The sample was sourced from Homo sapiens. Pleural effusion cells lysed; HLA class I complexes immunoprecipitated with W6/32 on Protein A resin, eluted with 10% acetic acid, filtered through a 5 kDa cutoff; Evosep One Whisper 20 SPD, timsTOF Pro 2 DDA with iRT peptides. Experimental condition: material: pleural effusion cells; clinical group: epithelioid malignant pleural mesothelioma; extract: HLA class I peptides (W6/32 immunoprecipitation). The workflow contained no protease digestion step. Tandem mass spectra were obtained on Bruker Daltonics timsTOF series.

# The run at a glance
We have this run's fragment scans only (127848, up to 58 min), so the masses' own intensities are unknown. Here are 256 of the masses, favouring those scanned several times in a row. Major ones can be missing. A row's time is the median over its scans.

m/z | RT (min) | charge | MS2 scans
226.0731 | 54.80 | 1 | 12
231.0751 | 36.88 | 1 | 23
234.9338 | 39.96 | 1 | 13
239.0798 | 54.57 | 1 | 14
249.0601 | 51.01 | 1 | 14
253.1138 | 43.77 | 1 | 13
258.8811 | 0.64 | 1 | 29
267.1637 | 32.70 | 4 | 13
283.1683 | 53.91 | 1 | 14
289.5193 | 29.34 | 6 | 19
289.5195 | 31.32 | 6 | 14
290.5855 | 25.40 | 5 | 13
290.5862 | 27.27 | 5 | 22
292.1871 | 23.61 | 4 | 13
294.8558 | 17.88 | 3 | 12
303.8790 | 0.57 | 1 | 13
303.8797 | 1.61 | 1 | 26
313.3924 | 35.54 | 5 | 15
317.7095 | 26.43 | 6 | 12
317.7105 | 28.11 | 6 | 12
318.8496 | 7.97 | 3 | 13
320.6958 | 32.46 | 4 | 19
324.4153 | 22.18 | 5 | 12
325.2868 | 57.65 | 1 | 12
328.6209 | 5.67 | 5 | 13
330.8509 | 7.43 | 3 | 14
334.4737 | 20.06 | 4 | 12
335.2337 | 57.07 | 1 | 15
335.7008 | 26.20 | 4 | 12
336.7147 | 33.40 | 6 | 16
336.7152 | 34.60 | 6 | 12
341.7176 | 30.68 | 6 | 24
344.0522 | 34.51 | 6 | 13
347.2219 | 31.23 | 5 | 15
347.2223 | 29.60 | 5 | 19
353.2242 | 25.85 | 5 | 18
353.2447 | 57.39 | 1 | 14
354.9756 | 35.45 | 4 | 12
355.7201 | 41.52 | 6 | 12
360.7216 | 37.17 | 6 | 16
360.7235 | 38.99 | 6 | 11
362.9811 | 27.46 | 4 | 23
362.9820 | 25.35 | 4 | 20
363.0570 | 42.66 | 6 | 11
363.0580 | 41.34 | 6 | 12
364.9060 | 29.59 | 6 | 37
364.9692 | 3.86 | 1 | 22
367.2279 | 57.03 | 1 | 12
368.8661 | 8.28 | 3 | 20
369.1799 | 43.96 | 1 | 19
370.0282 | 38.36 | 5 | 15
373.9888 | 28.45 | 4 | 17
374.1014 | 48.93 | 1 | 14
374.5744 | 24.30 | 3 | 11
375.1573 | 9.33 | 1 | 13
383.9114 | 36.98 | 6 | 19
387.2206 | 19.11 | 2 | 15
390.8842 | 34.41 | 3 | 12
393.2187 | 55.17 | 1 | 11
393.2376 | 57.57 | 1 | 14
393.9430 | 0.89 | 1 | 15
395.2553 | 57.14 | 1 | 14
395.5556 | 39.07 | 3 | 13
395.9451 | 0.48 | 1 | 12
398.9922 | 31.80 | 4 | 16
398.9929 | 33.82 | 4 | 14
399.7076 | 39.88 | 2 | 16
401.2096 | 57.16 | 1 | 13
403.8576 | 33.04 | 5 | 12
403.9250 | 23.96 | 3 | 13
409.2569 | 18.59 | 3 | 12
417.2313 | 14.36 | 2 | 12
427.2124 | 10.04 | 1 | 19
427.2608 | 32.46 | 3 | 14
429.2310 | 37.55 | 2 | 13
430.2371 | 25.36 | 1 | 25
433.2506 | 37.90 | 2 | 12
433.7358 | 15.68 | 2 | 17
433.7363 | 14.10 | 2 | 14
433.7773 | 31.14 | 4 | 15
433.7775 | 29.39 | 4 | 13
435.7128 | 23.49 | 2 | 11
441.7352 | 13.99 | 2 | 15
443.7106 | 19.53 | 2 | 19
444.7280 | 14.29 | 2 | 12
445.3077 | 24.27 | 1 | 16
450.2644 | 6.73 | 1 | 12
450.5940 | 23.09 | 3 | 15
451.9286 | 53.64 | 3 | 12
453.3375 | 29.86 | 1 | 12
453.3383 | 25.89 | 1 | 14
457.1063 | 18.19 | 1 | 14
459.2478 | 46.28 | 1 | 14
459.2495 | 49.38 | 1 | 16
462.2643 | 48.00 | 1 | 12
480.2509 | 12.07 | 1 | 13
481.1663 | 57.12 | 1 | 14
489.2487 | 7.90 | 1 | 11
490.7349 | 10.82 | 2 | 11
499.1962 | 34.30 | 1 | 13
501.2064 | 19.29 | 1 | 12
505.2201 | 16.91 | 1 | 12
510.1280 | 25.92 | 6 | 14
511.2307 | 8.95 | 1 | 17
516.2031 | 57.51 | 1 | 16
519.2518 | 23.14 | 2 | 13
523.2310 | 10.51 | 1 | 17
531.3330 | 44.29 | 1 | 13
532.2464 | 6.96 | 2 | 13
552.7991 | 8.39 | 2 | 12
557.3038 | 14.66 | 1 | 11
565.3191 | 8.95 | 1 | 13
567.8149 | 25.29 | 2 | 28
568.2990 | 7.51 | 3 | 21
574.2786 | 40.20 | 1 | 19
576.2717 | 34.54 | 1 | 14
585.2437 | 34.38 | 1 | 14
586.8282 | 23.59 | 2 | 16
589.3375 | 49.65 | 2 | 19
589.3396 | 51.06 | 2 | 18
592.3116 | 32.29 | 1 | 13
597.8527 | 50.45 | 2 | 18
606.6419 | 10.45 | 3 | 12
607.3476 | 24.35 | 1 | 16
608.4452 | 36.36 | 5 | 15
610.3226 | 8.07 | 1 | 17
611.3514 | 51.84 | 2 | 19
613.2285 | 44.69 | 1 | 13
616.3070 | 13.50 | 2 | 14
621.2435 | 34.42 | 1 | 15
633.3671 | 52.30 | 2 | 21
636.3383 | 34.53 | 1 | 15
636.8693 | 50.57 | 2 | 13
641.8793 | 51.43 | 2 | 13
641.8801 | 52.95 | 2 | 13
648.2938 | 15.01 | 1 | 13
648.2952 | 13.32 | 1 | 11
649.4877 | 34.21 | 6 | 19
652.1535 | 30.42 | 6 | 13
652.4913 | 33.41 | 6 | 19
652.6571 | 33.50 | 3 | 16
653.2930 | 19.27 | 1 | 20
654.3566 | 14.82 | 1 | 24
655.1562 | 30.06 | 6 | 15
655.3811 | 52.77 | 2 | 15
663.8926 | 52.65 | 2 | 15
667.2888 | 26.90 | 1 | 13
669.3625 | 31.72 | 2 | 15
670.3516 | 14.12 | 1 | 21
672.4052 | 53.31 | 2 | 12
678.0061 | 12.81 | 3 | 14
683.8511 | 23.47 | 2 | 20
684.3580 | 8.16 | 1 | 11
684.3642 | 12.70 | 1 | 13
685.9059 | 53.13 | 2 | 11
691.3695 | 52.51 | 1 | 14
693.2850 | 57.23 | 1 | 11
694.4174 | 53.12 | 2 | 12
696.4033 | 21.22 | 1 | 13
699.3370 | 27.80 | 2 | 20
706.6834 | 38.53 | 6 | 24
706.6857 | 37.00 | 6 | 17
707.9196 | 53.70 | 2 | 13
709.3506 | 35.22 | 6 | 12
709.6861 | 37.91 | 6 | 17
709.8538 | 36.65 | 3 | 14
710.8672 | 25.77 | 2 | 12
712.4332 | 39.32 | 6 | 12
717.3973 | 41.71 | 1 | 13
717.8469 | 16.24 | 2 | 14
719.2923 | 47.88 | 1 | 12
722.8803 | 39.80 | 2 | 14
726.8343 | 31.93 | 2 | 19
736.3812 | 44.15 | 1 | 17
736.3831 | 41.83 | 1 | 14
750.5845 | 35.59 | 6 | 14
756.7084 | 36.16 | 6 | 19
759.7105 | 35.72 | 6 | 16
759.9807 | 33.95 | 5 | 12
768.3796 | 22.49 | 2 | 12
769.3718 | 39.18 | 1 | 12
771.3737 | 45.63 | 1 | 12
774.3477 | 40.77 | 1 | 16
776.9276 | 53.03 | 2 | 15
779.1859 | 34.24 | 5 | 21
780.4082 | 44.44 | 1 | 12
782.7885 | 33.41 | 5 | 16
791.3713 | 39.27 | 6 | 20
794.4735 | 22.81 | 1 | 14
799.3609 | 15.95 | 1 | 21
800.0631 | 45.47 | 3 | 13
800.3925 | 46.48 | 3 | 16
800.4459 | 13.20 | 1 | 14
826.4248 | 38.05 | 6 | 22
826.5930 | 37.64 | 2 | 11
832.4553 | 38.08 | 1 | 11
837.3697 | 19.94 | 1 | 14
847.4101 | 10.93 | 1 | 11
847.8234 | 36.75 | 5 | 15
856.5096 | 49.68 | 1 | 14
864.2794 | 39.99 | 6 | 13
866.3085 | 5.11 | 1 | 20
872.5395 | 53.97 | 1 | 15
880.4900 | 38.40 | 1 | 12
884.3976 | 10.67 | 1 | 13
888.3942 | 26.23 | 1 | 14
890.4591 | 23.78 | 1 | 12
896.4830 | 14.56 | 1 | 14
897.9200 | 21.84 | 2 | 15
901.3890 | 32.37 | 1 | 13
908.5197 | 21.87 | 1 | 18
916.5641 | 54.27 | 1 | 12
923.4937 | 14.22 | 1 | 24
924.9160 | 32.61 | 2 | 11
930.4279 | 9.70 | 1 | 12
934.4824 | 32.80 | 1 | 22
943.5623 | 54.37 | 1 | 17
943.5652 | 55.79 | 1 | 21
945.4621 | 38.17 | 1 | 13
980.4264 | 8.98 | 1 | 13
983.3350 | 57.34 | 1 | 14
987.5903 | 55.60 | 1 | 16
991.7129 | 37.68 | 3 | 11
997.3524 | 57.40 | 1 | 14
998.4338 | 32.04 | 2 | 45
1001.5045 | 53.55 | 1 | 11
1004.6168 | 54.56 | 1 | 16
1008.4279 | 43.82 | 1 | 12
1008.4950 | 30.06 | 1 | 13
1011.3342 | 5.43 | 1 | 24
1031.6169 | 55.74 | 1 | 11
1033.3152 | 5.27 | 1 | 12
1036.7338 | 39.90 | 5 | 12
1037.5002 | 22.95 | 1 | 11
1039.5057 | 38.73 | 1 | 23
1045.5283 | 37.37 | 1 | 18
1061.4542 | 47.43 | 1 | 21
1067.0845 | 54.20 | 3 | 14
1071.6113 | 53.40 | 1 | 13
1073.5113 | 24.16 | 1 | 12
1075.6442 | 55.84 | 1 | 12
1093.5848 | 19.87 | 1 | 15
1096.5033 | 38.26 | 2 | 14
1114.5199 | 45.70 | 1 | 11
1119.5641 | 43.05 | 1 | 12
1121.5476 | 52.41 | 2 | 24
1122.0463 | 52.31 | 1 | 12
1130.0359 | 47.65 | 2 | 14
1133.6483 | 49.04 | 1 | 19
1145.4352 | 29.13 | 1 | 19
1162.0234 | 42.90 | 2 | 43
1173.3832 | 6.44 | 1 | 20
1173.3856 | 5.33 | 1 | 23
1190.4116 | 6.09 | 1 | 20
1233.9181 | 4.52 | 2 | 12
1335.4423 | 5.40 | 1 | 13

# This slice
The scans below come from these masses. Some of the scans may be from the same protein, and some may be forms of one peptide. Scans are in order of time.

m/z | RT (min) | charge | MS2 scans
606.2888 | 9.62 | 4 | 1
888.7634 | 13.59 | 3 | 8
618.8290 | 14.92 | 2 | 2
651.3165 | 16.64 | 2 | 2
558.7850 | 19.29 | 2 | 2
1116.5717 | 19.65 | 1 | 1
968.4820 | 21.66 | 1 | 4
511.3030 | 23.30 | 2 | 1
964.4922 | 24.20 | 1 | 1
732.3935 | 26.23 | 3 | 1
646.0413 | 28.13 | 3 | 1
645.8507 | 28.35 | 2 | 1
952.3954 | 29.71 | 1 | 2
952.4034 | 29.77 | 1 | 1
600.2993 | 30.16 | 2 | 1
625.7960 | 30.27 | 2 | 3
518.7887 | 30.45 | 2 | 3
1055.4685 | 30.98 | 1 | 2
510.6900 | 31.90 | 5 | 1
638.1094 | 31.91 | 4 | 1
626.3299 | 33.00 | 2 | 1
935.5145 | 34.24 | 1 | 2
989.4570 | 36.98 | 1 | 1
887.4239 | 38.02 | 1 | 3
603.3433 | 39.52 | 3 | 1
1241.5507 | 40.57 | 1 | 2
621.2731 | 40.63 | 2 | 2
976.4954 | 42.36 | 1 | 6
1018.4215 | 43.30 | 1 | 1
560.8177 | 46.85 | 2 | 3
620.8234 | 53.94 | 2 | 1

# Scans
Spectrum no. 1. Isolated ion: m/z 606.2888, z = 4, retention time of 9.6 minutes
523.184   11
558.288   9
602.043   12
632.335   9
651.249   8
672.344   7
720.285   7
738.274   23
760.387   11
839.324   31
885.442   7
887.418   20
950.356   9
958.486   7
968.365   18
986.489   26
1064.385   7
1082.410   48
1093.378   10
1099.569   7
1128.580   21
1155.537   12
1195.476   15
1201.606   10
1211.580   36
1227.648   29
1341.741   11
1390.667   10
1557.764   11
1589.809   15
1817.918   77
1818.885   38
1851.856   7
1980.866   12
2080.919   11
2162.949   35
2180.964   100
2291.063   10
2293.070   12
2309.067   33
Rank 1: IKTVETRDGQVINETSQHHDD
Match probability: 99%
Competing matches: none close
Protein: Vimentin (VIM, P08670)
Labelled peaks: 523.184 y4, 651.249 y5 +Q, 738.274 y6 +S, 839.324 y7 +T, 968.365 y8 +E, 1082.410 y9 +N, 1195.476 y10 +I, 1851.856 y16, 1980.866 y17 +E, 2180.964 y19 +TV, 2309.067 y20 +K, 1128.580 b10, 1227.648 b11 +V, 720.285 y6-H2O, 950.356 y8-H2O, 1064.385 y9-H2O, 2162.949 y19-H2O, 2291.063 y20-H2O, 602.043 p-NH3++++, 1211.580 p++

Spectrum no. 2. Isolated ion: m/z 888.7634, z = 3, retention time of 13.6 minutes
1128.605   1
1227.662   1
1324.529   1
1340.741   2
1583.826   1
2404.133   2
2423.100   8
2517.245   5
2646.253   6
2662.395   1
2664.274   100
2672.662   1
Compared with scan 1, this peptide measures about 242.14 Da heavier. Shared peaks include scan 1's b10 and b11. Shifted by that mass: scan 1's y9 to 1324.529 (y11 here), y19 to 2423.100 (y21 here).
Rank 1: IKTVETRDGQVINETSQHHDDLE
Match probability: 90%
Competing matches: none close
Protein: Vimentin (VIM, P08670)
Labelled peaks: 1324.529 y11, 2423.100 y21, 1128.605 b10, 1227.662 b11 +V, 1340.741 b12 +I, 1583.826 b14 +NE, 2404.133 b21, 2517.245 b22 +L, 2664.274 p

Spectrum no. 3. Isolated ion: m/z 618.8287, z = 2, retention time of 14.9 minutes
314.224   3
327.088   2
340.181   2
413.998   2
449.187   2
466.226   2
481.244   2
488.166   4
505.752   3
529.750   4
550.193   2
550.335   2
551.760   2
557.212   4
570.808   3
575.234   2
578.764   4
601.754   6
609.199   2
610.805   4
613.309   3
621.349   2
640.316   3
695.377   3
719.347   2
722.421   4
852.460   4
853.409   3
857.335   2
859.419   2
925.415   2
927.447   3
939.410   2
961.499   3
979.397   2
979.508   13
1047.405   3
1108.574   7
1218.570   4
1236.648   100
Rank 1: KEQETALRVY
Match probability: 99%
Competing matches: none close
Protein: Integrator complex subunit 11 (INTS11, Q5TA45)
Labelled peaks: 550.335 y4, 621.349 y5 +A, 722.421 y6 +T, 979.508 y8 +QE, 1108.574 y9 +E, 961.499 y8-H2O, 481.244 y8-H2O++, 1236.648 p

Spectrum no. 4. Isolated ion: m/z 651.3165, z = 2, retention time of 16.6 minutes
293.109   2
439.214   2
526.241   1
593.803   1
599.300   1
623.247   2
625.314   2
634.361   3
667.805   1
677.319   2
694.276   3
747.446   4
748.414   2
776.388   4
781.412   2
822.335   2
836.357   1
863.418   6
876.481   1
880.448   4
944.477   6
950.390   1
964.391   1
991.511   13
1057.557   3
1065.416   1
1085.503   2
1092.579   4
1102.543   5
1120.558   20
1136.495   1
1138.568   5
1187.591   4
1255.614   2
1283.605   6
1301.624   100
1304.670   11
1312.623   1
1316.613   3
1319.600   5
Rank 1: DELYRVSKEY
Match probability: 99%
Competing matches: none close
Protein: Tumor necrosis factor alpha-induced protein 8-like protein 2 (TNFAIP8L2, Q6P589)
Labelled peaks: 439.214 y3 +KEY, 526.241 y4 +S, 625.314 y5 +V, 781.412 y6 +R, 944.477 y7 +Y, 1057.557 y8 +L, 593.803 y9++ +E, 677.319 b5, 776.388 b6 +V, 863.418 b7 +S, 991.511 b8 +K, 1120.558 b9 +E, 293.109 y2-H2O, 1102.543 b9-H2O, 1301.624 p

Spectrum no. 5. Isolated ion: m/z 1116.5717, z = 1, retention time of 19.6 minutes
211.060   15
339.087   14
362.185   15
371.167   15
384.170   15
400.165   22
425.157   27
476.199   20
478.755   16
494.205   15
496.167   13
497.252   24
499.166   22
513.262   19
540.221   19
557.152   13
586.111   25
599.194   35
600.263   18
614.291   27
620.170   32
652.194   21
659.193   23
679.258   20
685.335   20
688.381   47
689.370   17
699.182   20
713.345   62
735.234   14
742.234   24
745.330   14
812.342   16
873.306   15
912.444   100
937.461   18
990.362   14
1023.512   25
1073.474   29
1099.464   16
Rank 1: AEVEGAGVKAW
Match probability: 90%
Competing matches: none close
Protein: Arrestin domain-containing protein 1 (ARRDC1, Q8N5I2)
Labelled peaks: 688.381 y7, 614.291 b7, 713.345 b8 +V, 912.444 b10 +KA

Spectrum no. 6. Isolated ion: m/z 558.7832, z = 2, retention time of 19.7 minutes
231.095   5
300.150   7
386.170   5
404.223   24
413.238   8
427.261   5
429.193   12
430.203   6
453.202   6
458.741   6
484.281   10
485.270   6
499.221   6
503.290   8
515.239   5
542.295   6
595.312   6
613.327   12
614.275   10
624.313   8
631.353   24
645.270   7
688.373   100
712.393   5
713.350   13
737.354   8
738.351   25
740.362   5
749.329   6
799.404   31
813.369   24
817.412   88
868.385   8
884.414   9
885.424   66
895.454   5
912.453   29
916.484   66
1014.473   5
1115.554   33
The same neutral mass as scan 5, at another charge and at about the same time. Shared peaks include scan 5's b8, b10 and y7.
Rank 1: AEVEGAGVKAW
Match probability: 99%
Competing matches: none close
Protein: Arrestin domain-containing protein 1 (ARRDC1, Q8N5I2)
Labelled peaks: 404.223 y3 +KAW, 503.290 y4 +V, 631.353 y6 +AG, 688.373 y7 +G, 817.412 y8 +E, 916.484 y9 +V, 458.741 y9++, 300.150 b3 +AEV, 429.193 b4 +E, 614.275 b7 +GAG, 713.350 b8 +V, 912.453 b10 +KA, 799.404 y8-H2O, 895.454 b10-NH3, 430.203 b4 13C

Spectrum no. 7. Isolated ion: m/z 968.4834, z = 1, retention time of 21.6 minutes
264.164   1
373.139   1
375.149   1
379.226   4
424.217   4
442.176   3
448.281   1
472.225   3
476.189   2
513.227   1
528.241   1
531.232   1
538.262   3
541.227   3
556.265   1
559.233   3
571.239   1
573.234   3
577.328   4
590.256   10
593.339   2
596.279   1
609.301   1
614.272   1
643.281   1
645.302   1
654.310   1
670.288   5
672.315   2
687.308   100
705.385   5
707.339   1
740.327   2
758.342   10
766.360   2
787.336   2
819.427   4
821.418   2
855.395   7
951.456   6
Rank 1: LPAPPTQNM
Match probability: 99%
Competing matches: none close
Protein: Calcium-responsive transactivator (SS18L1, O75177) (or a close relative)
Labelled peaks: 590.256 y5, 687.308 y6 +P, 758.342 y7 +A, 855.395 y8 +P, 379.226 b4, 577.328 b6 +PT, 705.385 b7 +Q, 819.427 b8 +N, 740.327 y7-H2O, 951.456 p-NH3, 424.217 PPTQ internal, 538.262 PPTQN internal

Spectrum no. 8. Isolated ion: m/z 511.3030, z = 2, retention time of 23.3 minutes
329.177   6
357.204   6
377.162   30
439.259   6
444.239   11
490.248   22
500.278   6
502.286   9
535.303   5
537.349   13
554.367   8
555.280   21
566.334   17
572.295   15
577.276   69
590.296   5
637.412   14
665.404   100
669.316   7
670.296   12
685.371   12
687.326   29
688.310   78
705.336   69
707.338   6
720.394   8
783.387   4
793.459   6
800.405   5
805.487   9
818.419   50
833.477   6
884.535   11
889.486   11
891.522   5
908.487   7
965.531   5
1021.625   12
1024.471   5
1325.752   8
Rank 1: VPNILQQPL
Match probability: 90%
Competing matches: none close
Protein: Mediator of RNA polymerase II transcription subunit 13 (MED13, Q9UHV7)
Labelled peaks: 357.204 y3 +QPL, 537.349 b5, 665.404 b6 +Q, 793.459 b7 +Q, 637.412 a6, 502.286 p-H2O++

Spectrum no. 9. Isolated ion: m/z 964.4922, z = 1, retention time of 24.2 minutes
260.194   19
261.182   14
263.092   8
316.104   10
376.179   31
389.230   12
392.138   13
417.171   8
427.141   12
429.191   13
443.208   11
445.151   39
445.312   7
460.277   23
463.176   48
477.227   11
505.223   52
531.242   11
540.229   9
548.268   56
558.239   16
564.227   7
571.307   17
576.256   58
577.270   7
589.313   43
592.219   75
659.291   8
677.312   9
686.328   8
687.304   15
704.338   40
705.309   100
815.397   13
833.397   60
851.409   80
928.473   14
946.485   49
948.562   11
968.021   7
Rank 1: IFDEAEKL
Match probability: 99%
Competing matches: none close
Protein: Torsin-3A (TOR3A, Q9H497)
Labelled peaks: 260.194 y2 +KL, 389.230 y3 +E, 460.277 y4 +A, 589.313 y5 +E, 704.338 y6 +D, 851.409 y7 +F, 376.179 b3 +IFD, 505.223 b4 +E, 576.256 b5 +A, 705.309 b6 +E, 833.397 b7 +K, 571.307 y5-H2O, 686.328 y6-H2O, 558.239 b5-H2O, 687.304 b6-H2O, 815.397 b7-H2O, 477.227 a4, 548.268 a5, 677.312 a6, 946.485 p-H2O, 392.138 FDE internal, 445.151 DEAE internal, 463.176 FDEA internal

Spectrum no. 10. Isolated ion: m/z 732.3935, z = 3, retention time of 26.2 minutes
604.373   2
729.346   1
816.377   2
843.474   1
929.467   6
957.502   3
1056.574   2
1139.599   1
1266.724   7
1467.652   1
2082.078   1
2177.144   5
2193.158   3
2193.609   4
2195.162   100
Rank 1: RETNLDSLPLVDTHSKRTL
Match probability: 90%
Competing matches: none close
Protein: Vimentin (VIM, P08670)
Labelled peaks: 604.373 y5, 957.502 y8 +DTH, 1056.574 y9 +V, 1266.724 y11 +PL, 729.346 b6, 816.377 b7 +S, 929.467 b8 +L, 1139.599 b10 +PL, 2195.162 p

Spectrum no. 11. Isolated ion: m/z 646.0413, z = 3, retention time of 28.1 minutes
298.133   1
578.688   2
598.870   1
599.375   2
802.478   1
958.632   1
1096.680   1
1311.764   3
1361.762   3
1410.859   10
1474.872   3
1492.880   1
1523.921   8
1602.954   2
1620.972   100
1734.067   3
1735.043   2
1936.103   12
Rank 1: DSLPLVDTHSKRTLLIK
Match probability: 90%
Competing matches: none close
Protein: Vimentin (VIM, P08670)
Labelled peaks: 958.632 y8, 598.870 y10++ +TH, 1311.764 y11 +D, 1410.859 y12 +V, 1523.921 y13 +L, 1620.972 y14 +P, 1734.067 y15 +L, 578.688 y15+++, 1602.954 y14-H2O, 802.478 y14-NH3++, 298.133 b3-H2O, 1936.103 p, 599.375 y10++ 13C, 1735.043 y15 13C

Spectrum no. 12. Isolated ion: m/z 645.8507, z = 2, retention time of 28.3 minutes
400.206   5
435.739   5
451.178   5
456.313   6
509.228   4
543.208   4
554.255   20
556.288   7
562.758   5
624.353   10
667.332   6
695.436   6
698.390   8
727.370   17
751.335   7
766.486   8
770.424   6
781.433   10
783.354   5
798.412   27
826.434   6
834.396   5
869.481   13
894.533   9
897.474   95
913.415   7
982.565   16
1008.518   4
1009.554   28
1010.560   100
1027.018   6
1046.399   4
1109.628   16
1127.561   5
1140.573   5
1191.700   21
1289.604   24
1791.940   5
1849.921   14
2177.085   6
Rank 1: AELERQAVLVY
Match probability: 99%
Competing matches: none close
Protein: Probable ribonuclease ZC3H12D (ZC3H12D, A2A288)
Labelled peaks: 727.370 b6, 798.412 b7 +A, 897.474 b8 +V, 1010.560 b9 +L, 1109.628 b10 +V, 770.424 a7, 869.481 a8, 982.565 a9

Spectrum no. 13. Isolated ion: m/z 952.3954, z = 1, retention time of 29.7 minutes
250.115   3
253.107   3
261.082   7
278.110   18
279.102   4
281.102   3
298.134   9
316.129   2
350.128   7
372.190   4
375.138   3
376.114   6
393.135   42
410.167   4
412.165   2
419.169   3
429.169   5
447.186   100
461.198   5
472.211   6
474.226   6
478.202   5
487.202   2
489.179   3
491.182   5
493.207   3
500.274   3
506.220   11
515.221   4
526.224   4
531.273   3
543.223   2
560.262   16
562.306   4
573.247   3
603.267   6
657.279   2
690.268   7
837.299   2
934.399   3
Rank 1: NYDIPAEM
Match probability: 99%
Competing matches: none close
Protein: Chloride intracellular channel protein 5 (CLIC5, Q9NZA1)
Labelled peaks: 279.102 y2 +EM, 350.128 y3 +A, 447.186 y4 +P, 560.262 y5 +I, 278.110 b2 +NY, 393.135 b3 +D, 506.220 b4 +I, 603.267 b5 +P, 261.082 y2-H2O, 429.169 y4-H2O, 489.179 b4-NH3, 657.279 b6-NH3, 250.115 a2, 934.399 p-H2O, 298.134 PAE internal

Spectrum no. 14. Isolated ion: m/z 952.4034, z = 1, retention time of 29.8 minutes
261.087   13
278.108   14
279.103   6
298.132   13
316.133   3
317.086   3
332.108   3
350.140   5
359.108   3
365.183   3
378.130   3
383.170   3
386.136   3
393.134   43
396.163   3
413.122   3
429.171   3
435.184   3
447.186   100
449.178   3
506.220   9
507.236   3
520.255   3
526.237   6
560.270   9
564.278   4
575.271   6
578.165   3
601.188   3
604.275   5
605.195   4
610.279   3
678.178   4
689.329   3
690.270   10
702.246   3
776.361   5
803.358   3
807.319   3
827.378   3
The same precursor as scan 13 and at about the same time. The peaks in common include scan 13's b2, b3, b4, y2, y4 and y5.
Rank 1: NYDIPAEM
Match probability: 99%
Competing matches: none close
Protein: Chloride intracellular channel protein 5 (CLIC5, Q9NZA1)
Labelled peaks: 279.103 y2 +EM, 350.140 y3 +A, 447.186 y4 +P, 560.270 y5 +I, 278.108 b2 +NY, 393.134 b3 +D, 506.220 b4 +I, 803.358 b7 +PAE, 261.087 y2-H2O, 429.171 y4-H2O, 298.132 PAE internal

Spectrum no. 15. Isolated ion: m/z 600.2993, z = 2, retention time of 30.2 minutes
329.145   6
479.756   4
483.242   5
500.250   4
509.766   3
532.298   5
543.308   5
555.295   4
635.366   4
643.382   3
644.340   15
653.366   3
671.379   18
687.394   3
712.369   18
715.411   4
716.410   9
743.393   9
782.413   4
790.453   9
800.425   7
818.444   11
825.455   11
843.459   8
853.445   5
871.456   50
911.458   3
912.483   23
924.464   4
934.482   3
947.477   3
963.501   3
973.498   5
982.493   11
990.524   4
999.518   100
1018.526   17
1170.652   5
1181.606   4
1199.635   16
Rank 1: AESSLRVQFY
Match probability: 99%
Competing matches: none close
Protein: Folliculin-interacting protein 2 (FNIP2, Q9P278)
Labelled peaks: 329.145 y2 +FY, 712.369 y5 +RVQ, 825.455 y6 +L, 912.483 y7 +S, 999.518 y8 +S, 644.340 b6, 743.393 b7 +V, 871.456 b8 +Q, 1018.526 b9 +F, 509.766 b9++, 982.493 y8-NH3, 853.445 b8-H2O, 715.411 a7, 843.459 a8, 990.524 a9

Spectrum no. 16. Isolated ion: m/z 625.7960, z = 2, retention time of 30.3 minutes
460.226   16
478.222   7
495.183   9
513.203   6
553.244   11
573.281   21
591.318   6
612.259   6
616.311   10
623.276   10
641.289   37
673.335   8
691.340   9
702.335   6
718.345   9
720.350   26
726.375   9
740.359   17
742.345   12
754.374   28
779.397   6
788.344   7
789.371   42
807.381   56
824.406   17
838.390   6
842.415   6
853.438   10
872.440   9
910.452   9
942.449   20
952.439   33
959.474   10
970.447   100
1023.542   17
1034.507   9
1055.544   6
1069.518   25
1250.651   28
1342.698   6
Rank 1: SEIKDFSYVY
Match probability: 99%
Competing matches: none close
Protein: Mediator of RNA polymerase II transcription subunit 13 (MED13, Q9UHV7)
Labelled peaks: 1034.507 y8, 573.281 b5, 720.350 b6 +F, 807.381 b7 +S, 970.447 b8 +Y, 1069.518 b9 +V, 702.335 b6-H2O, 789.371 b7-H2O, 952.439 b8-H2O, 779.397 a7, 942.449 a8, 478.222 KDFS internal

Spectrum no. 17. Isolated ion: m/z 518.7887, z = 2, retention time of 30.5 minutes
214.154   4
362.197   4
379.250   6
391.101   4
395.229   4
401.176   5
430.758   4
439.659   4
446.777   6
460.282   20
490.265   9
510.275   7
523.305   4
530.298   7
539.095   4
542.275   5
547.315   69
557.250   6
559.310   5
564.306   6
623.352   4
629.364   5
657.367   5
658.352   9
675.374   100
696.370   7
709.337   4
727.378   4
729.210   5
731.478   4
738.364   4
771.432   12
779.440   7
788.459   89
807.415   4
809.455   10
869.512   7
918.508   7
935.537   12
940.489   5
Rank 1: TFLQSATRL
Match probability: 99%
Competing matches: none close
Protein: Replication factor C subunit 4 (RFC4, P35249)
Labelled peaks: 460.282 y4, 547.315 y5 +S, 675.374 y6 +Q, 788.459 y7 +L, 935.537 y8 +F, 362.197 b3 +TFL, 490.265 b4 +Q, 530.298 y5-NH3, 657.367 y6-H2O, 658.352 y6-NH3, 771.432 y7-NH3, 918.508 y8-NH3, 510.275 p-NH3++

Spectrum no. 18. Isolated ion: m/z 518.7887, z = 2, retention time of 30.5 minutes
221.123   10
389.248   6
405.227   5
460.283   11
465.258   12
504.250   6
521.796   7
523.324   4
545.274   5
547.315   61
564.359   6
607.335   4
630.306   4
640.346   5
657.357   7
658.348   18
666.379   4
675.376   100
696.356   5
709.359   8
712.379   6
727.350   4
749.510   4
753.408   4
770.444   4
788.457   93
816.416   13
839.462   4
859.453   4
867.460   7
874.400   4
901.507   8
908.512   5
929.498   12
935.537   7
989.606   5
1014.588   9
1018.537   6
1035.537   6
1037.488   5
The same precursor as scan 17 and at about the same time. The peaks in common include scan 17's y4, y5, y6, y7 and y8.
Rank 1: TFLQSATRL
Match probability: 99%
Competing matches: none close
Protein: Replication factor C subunit 4 (RFC4, P35249)
Labelled peaks: 389.248 y3 +TRL, 460.283 y4 +A, 547.315 y5 +S, 675.376 y6 +Q, 788.457 y7 +L, 935.537 y8 +F, 657.357 y6-H2O, 658.348 y6-NH3, 770.444 y7-H2O, 221.123 a2

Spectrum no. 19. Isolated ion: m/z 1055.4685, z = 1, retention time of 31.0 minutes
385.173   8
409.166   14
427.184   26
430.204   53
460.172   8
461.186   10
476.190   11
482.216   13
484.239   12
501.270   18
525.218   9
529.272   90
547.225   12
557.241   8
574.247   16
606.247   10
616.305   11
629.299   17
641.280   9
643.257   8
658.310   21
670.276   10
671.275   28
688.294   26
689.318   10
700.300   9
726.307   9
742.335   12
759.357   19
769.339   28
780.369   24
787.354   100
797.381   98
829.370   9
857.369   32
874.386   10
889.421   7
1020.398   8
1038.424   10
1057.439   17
Rank 1: EEPAFNVSY
Match probability: 99%
Competing matches: none close
Protein: WW domain binding protein VOPP1 (VOPP1, Q96AW1)
Labelled peaks: 482.216 y4, 629.299 y5 +F, 797.381 y7 +PA, 427.184 b4, 574.247 b5 +F, 688.294 b6 +N, 787.354 b7 +V, 874.386 b8 +S, 780.369 y7-NH3, 409.166 b4-H2O, 670.276 b6-H2O, 671.275 b6-NH3, 769.339 b7-H2O, 857.369 b8-NH3, 759.357 a7, 1038.424 p-NH3, 430.204 PAFN internal, 529.272 PAFNV internal, 616.305 PAFNVS internal

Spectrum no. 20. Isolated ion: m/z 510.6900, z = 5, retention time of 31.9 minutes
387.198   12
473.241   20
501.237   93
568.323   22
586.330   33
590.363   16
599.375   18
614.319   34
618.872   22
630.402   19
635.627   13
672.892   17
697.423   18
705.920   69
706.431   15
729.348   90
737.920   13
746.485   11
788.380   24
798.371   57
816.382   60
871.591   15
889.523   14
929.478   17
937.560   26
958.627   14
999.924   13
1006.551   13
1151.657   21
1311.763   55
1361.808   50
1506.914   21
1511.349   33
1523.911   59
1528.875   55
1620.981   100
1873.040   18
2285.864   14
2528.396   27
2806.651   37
Relative to scan 10, the neutral mass is about 354.25 Da heavier. Shared peaks include scan 10's b6, b7 and b8. Shifted by that mass: scan 10's y5 to 958.627 (y8 here), y8 to 1311.763 (y11 here), y11 to 1620.981 (y14 here).
Rank 1: RETNLDSLPLVDTHSKRTLLIK
Match probability: 99%
Competing matches: none close
Protein: Vimentin (VIM, P08670)
Labelled peaks: 871.591 y7, 958.627 y8 +S, 1311.763 y11 +DTH, 705.920 y12++ +V, 1523.911 y13 +L, 1620.981 y14 +P, 387.198 b3 +RET, 501.237 b4 +N, 614.319 b5 +L, 729.348 b6 +D, 816.382 b7 +S, 929.478 b8 +L, 590.363 y10-NH3++, 697.423 y12-NH3++, 1506.914 y13-NH3, 798.371 b7-H2O, 473.241 a4, 586.330 a5, 788.380 a7, 706.431 y12++ 13C

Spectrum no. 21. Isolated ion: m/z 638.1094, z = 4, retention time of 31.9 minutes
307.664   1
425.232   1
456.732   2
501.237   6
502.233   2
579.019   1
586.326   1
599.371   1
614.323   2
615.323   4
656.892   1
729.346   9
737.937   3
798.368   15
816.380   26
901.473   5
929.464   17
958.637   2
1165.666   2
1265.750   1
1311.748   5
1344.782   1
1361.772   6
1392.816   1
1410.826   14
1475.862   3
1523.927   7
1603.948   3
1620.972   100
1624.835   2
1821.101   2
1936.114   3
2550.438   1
The same neutral mass as scan 20, in a different charge state and at about the same time. The peaks in common include that scan's b5, b6, b7, b8, y8, y11, y13 and y14.
Rank 1: RETNLDSLPLVDTHSKRTLLIK
Match probability: 90%
Competing matches: none close
Protein: Vimentin (VIM, P08670)
Labelled peaks: 958.637 y8, 1311.748 y11 +DTH, 1410.826 y12 +V, 1523.927 y13 +L, 1620.972 y14 +P, 1821.101 y16 +SL, 1936.114 y17 +D, 501.237 b4, 614.323 b5 +L, 307.664 b5++, 729.346 b6 +D, 816.380 b7 +S, 929.464 b8 +L, 1392.816 y12-H2O, 1603.948 y14-NH3, 798.368 b7-H2O, 586.326 a5, 901.473 a8, 425.232 PLVD internal, 502.233 b4 13C

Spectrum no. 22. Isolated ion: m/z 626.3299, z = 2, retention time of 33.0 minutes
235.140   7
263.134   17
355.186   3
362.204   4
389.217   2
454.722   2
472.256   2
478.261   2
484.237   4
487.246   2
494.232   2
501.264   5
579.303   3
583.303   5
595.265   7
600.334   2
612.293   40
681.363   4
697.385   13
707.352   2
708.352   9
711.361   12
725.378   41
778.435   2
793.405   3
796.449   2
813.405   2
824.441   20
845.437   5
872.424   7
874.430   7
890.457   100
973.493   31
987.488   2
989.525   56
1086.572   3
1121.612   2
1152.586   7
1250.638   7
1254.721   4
Rank 1: VYVPKEEQLF
Match probability: 99%
Competing matches: none close
Protein: Torsin-3A (TOR3A, Q9H497)
Labelled peaks: 793.405 y6, 890.457 y7 +P, 989.525 y8 +V, 1152.586 y9 +Y, 263.134 b2 +VY, 362.204 b3 +V, 845.437 b7, 973.493 b8 +Q, 487.246 b8++, 1086.572 b9 +L, 389.217 y3-H2O, 235.140 a2, 484.237 PKEE internal, 612.293 PKEEQ internal, 725.378 PKEEQL internal

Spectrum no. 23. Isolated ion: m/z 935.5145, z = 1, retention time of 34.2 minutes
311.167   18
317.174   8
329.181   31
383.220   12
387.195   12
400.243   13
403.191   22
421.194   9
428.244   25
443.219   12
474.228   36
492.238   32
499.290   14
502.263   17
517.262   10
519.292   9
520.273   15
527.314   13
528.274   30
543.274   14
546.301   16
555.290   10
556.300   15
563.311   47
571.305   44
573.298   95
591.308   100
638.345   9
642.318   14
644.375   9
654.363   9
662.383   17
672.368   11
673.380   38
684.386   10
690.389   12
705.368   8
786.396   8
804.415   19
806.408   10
Rank 1: VYVGTAVNL
Match probability: 99%
Competing matches: none close
Protein: Mediator of RNA polymerase II transcription subunit 13 (MED13, Q9UHV7)
Labelled peaks: 673.380 y7, 520.273 b5, 591.308 b6 +A, 804.415 b8 +VN, 499.290 y5-H2O, 556.300 y6-H2O, 502.263 b5-H2O, 573.298 b6-H2O, 672.368 b7-H2O, 786.396 b8-H2O, 563.311 a6, 329.181 VGTA internal

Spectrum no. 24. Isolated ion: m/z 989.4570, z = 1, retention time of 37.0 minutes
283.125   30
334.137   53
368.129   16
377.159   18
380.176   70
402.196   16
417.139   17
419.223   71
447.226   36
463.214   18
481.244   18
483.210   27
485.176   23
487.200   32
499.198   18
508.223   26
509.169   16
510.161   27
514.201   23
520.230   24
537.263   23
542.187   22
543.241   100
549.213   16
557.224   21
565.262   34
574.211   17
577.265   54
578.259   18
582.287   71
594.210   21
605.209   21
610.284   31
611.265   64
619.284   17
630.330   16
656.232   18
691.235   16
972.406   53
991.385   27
Rank 1: FEGLYPTY
Match probability: 99%
Competing matches: none close
Protein: WW domain binding protein VOPP1 (VOPP1, Q96AW1)
Labelled peaks: 283.125 y2 +TY, 380.176 y3 +P, 543.241 y4 +Y, 334.137 b3 +FEG, 447.226 b4 +L, 610.284 b5 +Y, 419.223 a4, 582.287 a5, 972.406 p-NH3, 463.214 EGLY internal

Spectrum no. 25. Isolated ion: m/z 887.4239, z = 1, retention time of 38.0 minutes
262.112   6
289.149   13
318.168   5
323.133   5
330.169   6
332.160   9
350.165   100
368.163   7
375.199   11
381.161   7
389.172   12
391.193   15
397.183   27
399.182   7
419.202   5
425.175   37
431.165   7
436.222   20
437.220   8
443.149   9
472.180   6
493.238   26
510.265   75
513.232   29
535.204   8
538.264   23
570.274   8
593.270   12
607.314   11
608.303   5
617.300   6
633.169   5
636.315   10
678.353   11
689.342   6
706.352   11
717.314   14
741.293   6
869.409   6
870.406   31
Rank 1: IGFGYPAY
Match probability: 95%
Competing matches: none close
Protein: Receptor expression-enhancing protein 5 (REEP5, Q00765)
Labelled peaks: 350.165 y3 +PAY, 513.232 y4 +Y, 717.314 y6 +FG, 375.199 b4, 538.264 b5 +Y, 706.352 b7 +PA, 332.160 y3-H2O, 617.300 b6-H2O, 510.265 a5, 678.353 a7, 869.409 p-H2O, 870.406 p-NH3, 368.163 FGY internal, 425.175 GFGY internal

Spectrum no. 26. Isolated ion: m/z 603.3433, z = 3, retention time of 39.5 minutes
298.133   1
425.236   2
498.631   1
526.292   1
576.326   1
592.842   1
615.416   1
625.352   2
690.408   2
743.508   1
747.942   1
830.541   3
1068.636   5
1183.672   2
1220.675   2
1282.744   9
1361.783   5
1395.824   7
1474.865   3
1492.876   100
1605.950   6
Against scan 11, the neutral mass is about 128.09 Da lighter. Shifted by that mass: scan 11's y8 to 830.541 (y7 here), y11 to 1183.672 (y10 here), y12 to 1282.744 (y11 here), y13 to 1395.824 (y12 here), y14 to 1492.876 (y13 here).
Rank 1: DSLPLVDTHSKRTLLI
Match probability: 99%
Competing matches: none close
Protein: Vimentin (VIM, P08670)
Labelled peaks: 615.416 y5, 743.508 y6 +K, 830.541 y7 +S, 1183.672 y10 +DTH, 1282.744 y11 +V, 1395.824 y12 +L, 1492.876 y13 +P, 1605.950 y14 +L, 625.352 b6, 1474.865 y13-H2O, 425.236 PLVD internal, 526.292 PLVDT internal

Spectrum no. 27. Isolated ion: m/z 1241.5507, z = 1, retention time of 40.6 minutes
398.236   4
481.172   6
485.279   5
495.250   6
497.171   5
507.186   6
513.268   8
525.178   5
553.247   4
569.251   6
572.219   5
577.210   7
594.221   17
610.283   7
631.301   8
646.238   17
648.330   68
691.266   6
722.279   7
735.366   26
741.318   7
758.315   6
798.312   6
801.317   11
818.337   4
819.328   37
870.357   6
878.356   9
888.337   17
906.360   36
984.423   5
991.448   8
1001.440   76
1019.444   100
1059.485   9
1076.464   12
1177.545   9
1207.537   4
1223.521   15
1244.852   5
Rank 1: PYMDSPQSIGF
Match probability: 99%
Competing matches: none close
Protein: Protein-L-isoaspartate(D-aspartate) O-methyltransferase (PCMT1, P22061)
Labelled peaks: 648.330 y6, 735.366 y7 +S, 507.186 b4, 594.221 b5 +S, 691.266 b6 +P, 819.328 b7 +Q, 906.360 b8 +S, 1019.444 b9 +I, 1076.464 b10 +G, 631.301 y6-NH3, 801.317 b7-H2O, 1001.440 b9-H2O, 878.356 a8, 991.448 a9, 1223.521 p-H2O, 497.171 YMDS internal

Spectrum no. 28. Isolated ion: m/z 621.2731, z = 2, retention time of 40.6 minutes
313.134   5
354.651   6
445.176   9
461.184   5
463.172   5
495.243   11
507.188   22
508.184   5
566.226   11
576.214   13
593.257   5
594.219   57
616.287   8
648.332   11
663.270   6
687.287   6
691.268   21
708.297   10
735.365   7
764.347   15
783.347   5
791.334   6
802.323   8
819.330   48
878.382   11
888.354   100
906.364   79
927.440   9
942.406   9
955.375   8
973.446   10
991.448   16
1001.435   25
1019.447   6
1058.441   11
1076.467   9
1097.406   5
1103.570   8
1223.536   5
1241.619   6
Same neutral mass as scan 27, at another charge and at about the same time. The peaks in common include that scan's b5, b6, b7, b8, b9, b10, y6 and y7.
Rank 1: PYMDSPQSIGF
Match probability: 99%
Competing matches: none close
Protein: Protein-L-isoaspartate(D-aspartate) O-methyltransferase (PCMT1, P22061)
Labelled peaks: 648.332 y6, 735.365 y7 +S, 507.188 b4, 594.219 b5 +S, 691.268 b6 +P, 819.330 b7 +Q, 906.364 b8 +S, 1019.447 b9 +I, 1076.467 b10 +G, 576.214 b5-H2O, 888.354 b8-H2O, 1001.435 b9-H2O, 566.226 a5, 663.270 a6, 791.334 a7, 991.448 a9, 508.184 b4 13C

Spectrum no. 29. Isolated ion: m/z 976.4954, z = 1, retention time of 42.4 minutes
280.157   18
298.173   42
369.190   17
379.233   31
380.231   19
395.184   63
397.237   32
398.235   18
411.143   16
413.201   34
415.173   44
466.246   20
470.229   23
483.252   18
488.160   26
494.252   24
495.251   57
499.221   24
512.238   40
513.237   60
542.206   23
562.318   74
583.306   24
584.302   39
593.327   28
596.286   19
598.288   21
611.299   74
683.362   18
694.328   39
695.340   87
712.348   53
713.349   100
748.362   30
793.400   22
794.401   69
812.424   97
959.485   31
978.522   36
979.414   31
Rank 1: AEVDPVTVF
Match probability: 99%
Competing matches: none close
Protein: Heat shock protein beta-8 (HSPB8, Q9UJY1)
Labelled peaks: 562.318 y5, 415.173 b4, 512.238 b5 +P, 611.299 b6 +V, 712.348 b7 +T, 694.328 b7-H2O, 793.400 b8-H2O, 583.306 a6, 298.173 PVT internal, 397.237 PVTV internal, 413.201 DPVT internal, 398.235 PVTV internal 13C

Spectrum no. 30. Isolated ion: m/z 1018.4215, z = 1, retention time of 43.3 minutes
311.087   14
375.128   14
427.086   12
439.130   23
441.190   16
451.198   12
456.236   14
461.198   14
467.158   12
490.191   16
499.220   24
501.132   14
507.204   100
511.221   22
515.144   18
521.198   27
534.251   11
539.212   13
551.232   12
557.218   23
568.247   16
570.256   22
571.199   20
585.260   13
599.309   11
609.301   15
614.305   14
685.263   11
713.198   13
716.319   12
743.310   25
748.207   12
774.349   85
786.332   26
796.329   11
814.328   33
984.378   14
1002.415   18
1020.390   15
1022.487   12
Rank 1: DEPGSAWAW
Match probability: 99%
Competing matches: none close
Protein: Torsin-3A (TOR3A, Q9H497)
Labelled peaks: 774.349 y7, 557.218 b6, 743.310 b7 +W, 814.328 b8 +A, 539.212 b6-H2O, 796.329 b8-H2O, 786.332 a8

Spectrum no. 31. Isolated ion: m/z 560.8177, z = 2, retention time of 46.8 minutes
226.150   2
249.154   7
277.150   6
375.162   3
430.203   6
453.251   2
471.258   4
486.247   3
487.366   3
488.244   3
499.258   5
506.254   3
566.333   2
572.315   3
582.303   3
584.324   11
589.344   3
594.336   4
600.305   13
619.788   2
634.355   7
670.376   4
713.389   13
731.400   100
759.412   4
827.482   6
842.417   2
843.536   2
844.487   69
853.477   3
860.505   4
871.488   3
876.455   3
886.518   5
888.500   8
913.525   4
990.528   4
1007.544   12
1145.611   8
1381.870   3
Rank 1: LYLPKSWTI
Match probability: 99%
Competing matches: none close
Protein: Transmembrane protease serine 3 (TMPRSS3, P57727)
Labelled peaks: 506.254 y4, 634.355 y5 +K, 731.400 y6 +P, 844.487 y7 +L, 1007.544 y8 +Y, 277.150 b2 +LY, 888.500 b7, 488.244 y4-H2O, 713.389 y6-H2O, 827.482 y7-NH3, 990.528 y8-NH3, 871.488 b7-NH3, 249.154 a2, 860.505 a7, 226.150 PK internal, 375.162 SWT internal, 499.258 PKSW internal, 600.305 PKSWT internal

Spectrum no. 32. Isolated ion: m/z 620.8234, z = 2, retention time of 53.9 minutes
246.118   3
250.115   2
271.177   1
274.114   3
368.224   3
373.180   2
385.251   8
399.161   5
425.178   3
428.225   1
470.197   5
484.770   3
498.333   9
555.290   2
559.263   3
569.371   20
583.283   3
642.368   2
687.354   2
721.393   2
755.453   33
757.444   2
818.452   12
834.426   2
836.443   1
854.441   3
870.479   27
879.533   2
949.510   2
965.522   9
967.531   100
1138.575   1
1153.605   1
Rank 1: SWPDWALPRL
Match probability: 99%
Competing matches: none close
Protein: Heat shock protein beta-8 (HSPB8, Q9UJY1)
Labelled peaks: 385.251 y3 +PRL, 498.333 y4 +L, 569.371 y5 +A, 755.453 y6 +W, 870.479 y7 +D, 967.531 y8 +P, 1153.605 y9 +W, 274.114 b2 +SW, 555.290 b9++, 271.177 y2-NH3, 368.224 y3-NH3, 949.510 y8-H2O, 246.118 a2, 399.161 WPD internal, 470.197 PDWA internal, 583.283 PDWAL internal
Further peaks fit a co-eluting peptide: NYFPFQWKL, charge 2, m/z 621.82; its peaks: 425.178 b3, 721.393 y5, 818.452 y6, 965.522 y7

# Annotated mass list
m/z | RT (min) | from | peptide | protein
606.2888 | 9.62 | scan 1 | IKTVETRDGQVINETSQHHDD | VIM
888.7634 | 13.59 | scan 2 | IKTVETRDGQVINETSQHHDDLE | VIM
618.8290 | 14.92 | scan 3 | KEQETALRVY | INTS11
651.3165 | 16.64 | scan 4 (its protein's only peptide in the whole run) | DELYRVSKEY | TNFAIP8L2 (rests on one peptide)
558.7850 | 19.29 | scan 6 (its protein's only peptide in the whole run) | AEVEGAGVKAW | ARRDC1 (rests on one peptide)
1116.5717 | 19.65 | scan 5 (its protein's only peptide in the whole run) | AEVEGAGVKAW | ARRDC1 (rests on one peptide)
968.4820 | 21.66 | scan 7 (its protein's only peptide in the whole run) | LPAPPTQNM | SS18L1 (or a close relative) (rests on one peptide)
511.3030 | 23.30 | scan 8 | VPNILQQPL | MED13
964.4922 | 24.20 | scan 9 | IFDEAEKL | TOR3A
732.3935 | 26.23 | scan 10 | RETNLDSLPLVDTHSKRTL | VIM
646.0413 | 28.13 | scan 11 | DSLPLVDTHSKRTLLIK | VIM
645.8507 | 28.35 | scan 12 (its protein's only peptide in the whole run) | AELERQAVLVY | ZC3H12D (rests on one peptide)
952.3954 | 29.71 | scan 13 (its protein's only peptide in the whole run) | NYDIPAEM | CLIC5 (rests on one peptide)
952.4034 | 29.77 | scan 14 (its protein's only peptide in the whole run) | NYDIPAEM | CLIC5 (rests on one peptide)
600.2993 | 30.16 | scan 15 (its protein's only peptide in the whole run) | AESSLRVQFY | FNIP2 (rests on one peptide)
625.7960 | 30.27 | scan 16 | SEIKDFSYVY | MED13
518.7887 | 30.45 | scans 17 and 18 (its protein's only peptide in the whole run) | TFLQSATRL | RFC4 (rests on one peptide)
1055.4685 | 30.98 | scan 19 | EEPAFNVSY | VOPP1
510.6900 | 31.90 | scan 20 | RETNLDSLPLVDTHSKRTLLIK | VIM
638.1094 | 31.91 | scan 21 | RETNLDSLPLVDTHSKRTLLIK | VIM
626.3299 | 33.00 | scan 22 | VYVPKEEQLF | TOR3A
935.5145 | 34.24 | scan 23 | VYVGTAVNL | MED13
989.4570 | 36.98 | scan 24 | FEGLYPTY | VOPP1
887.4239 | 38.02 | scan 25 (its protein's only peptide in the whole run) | IGFGYPAY | REEP5 (rests on one peptide)
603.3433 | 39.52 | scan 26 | DSLPLVDTHSKRTLLI | VIM
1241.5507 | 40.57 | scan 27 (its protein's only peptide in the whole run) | PYMDSPQSIGF | PCMT1 (rests on one peptide)
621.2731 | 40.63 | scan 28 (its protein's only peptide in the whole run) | PYMDSPQSIGF | PCMT1 (rests on one peptide)
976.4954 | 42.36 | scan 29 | AEVDPVTVF | HSPB8
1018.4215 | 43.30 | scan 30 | DEPGSAWAW | TOR3A
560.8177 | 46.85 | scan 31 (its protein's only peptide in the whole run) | LYLPKSWTI | TMPRSS3 (rests on one peptide)
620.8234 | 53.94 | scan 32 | SWPDWALPRL | HSPB8

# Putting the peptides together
- Scans 1, 2, 10, 11, 20, 21 and 26: 6 peptides of Vimentin (VIM, P08670). These scans cover residues 424-466 of its 466 residues.
- Scans 8, 16 and 23: 3 peptides of Mediator of RNA polymerase II transcription subunit 13 (MED13, Q9UHV7). These scans cover residues 598-606, 894-903 and 2055-2063 of its 2174 residues.
- Scans 9, 22 and 30: 3 peptides of Torsin-3A (TOR3A, Q9H497). These scans cover residues 34-42, 233-240 and 371-380 of its 397 residues.
- Scans 19 and 24: 2 peptides of WW domain binding protein VOPP1 (VOPP1, Q96AW1). These scans cover residues 29-36 and 92-100 of its 172 residues.
- Scans 29 and 32: 2 peptides of Heat shock protein beta-8 (HSPB8, Q9UJY1). These scans cover residues 47-56 and 147-155 of its 196 residues.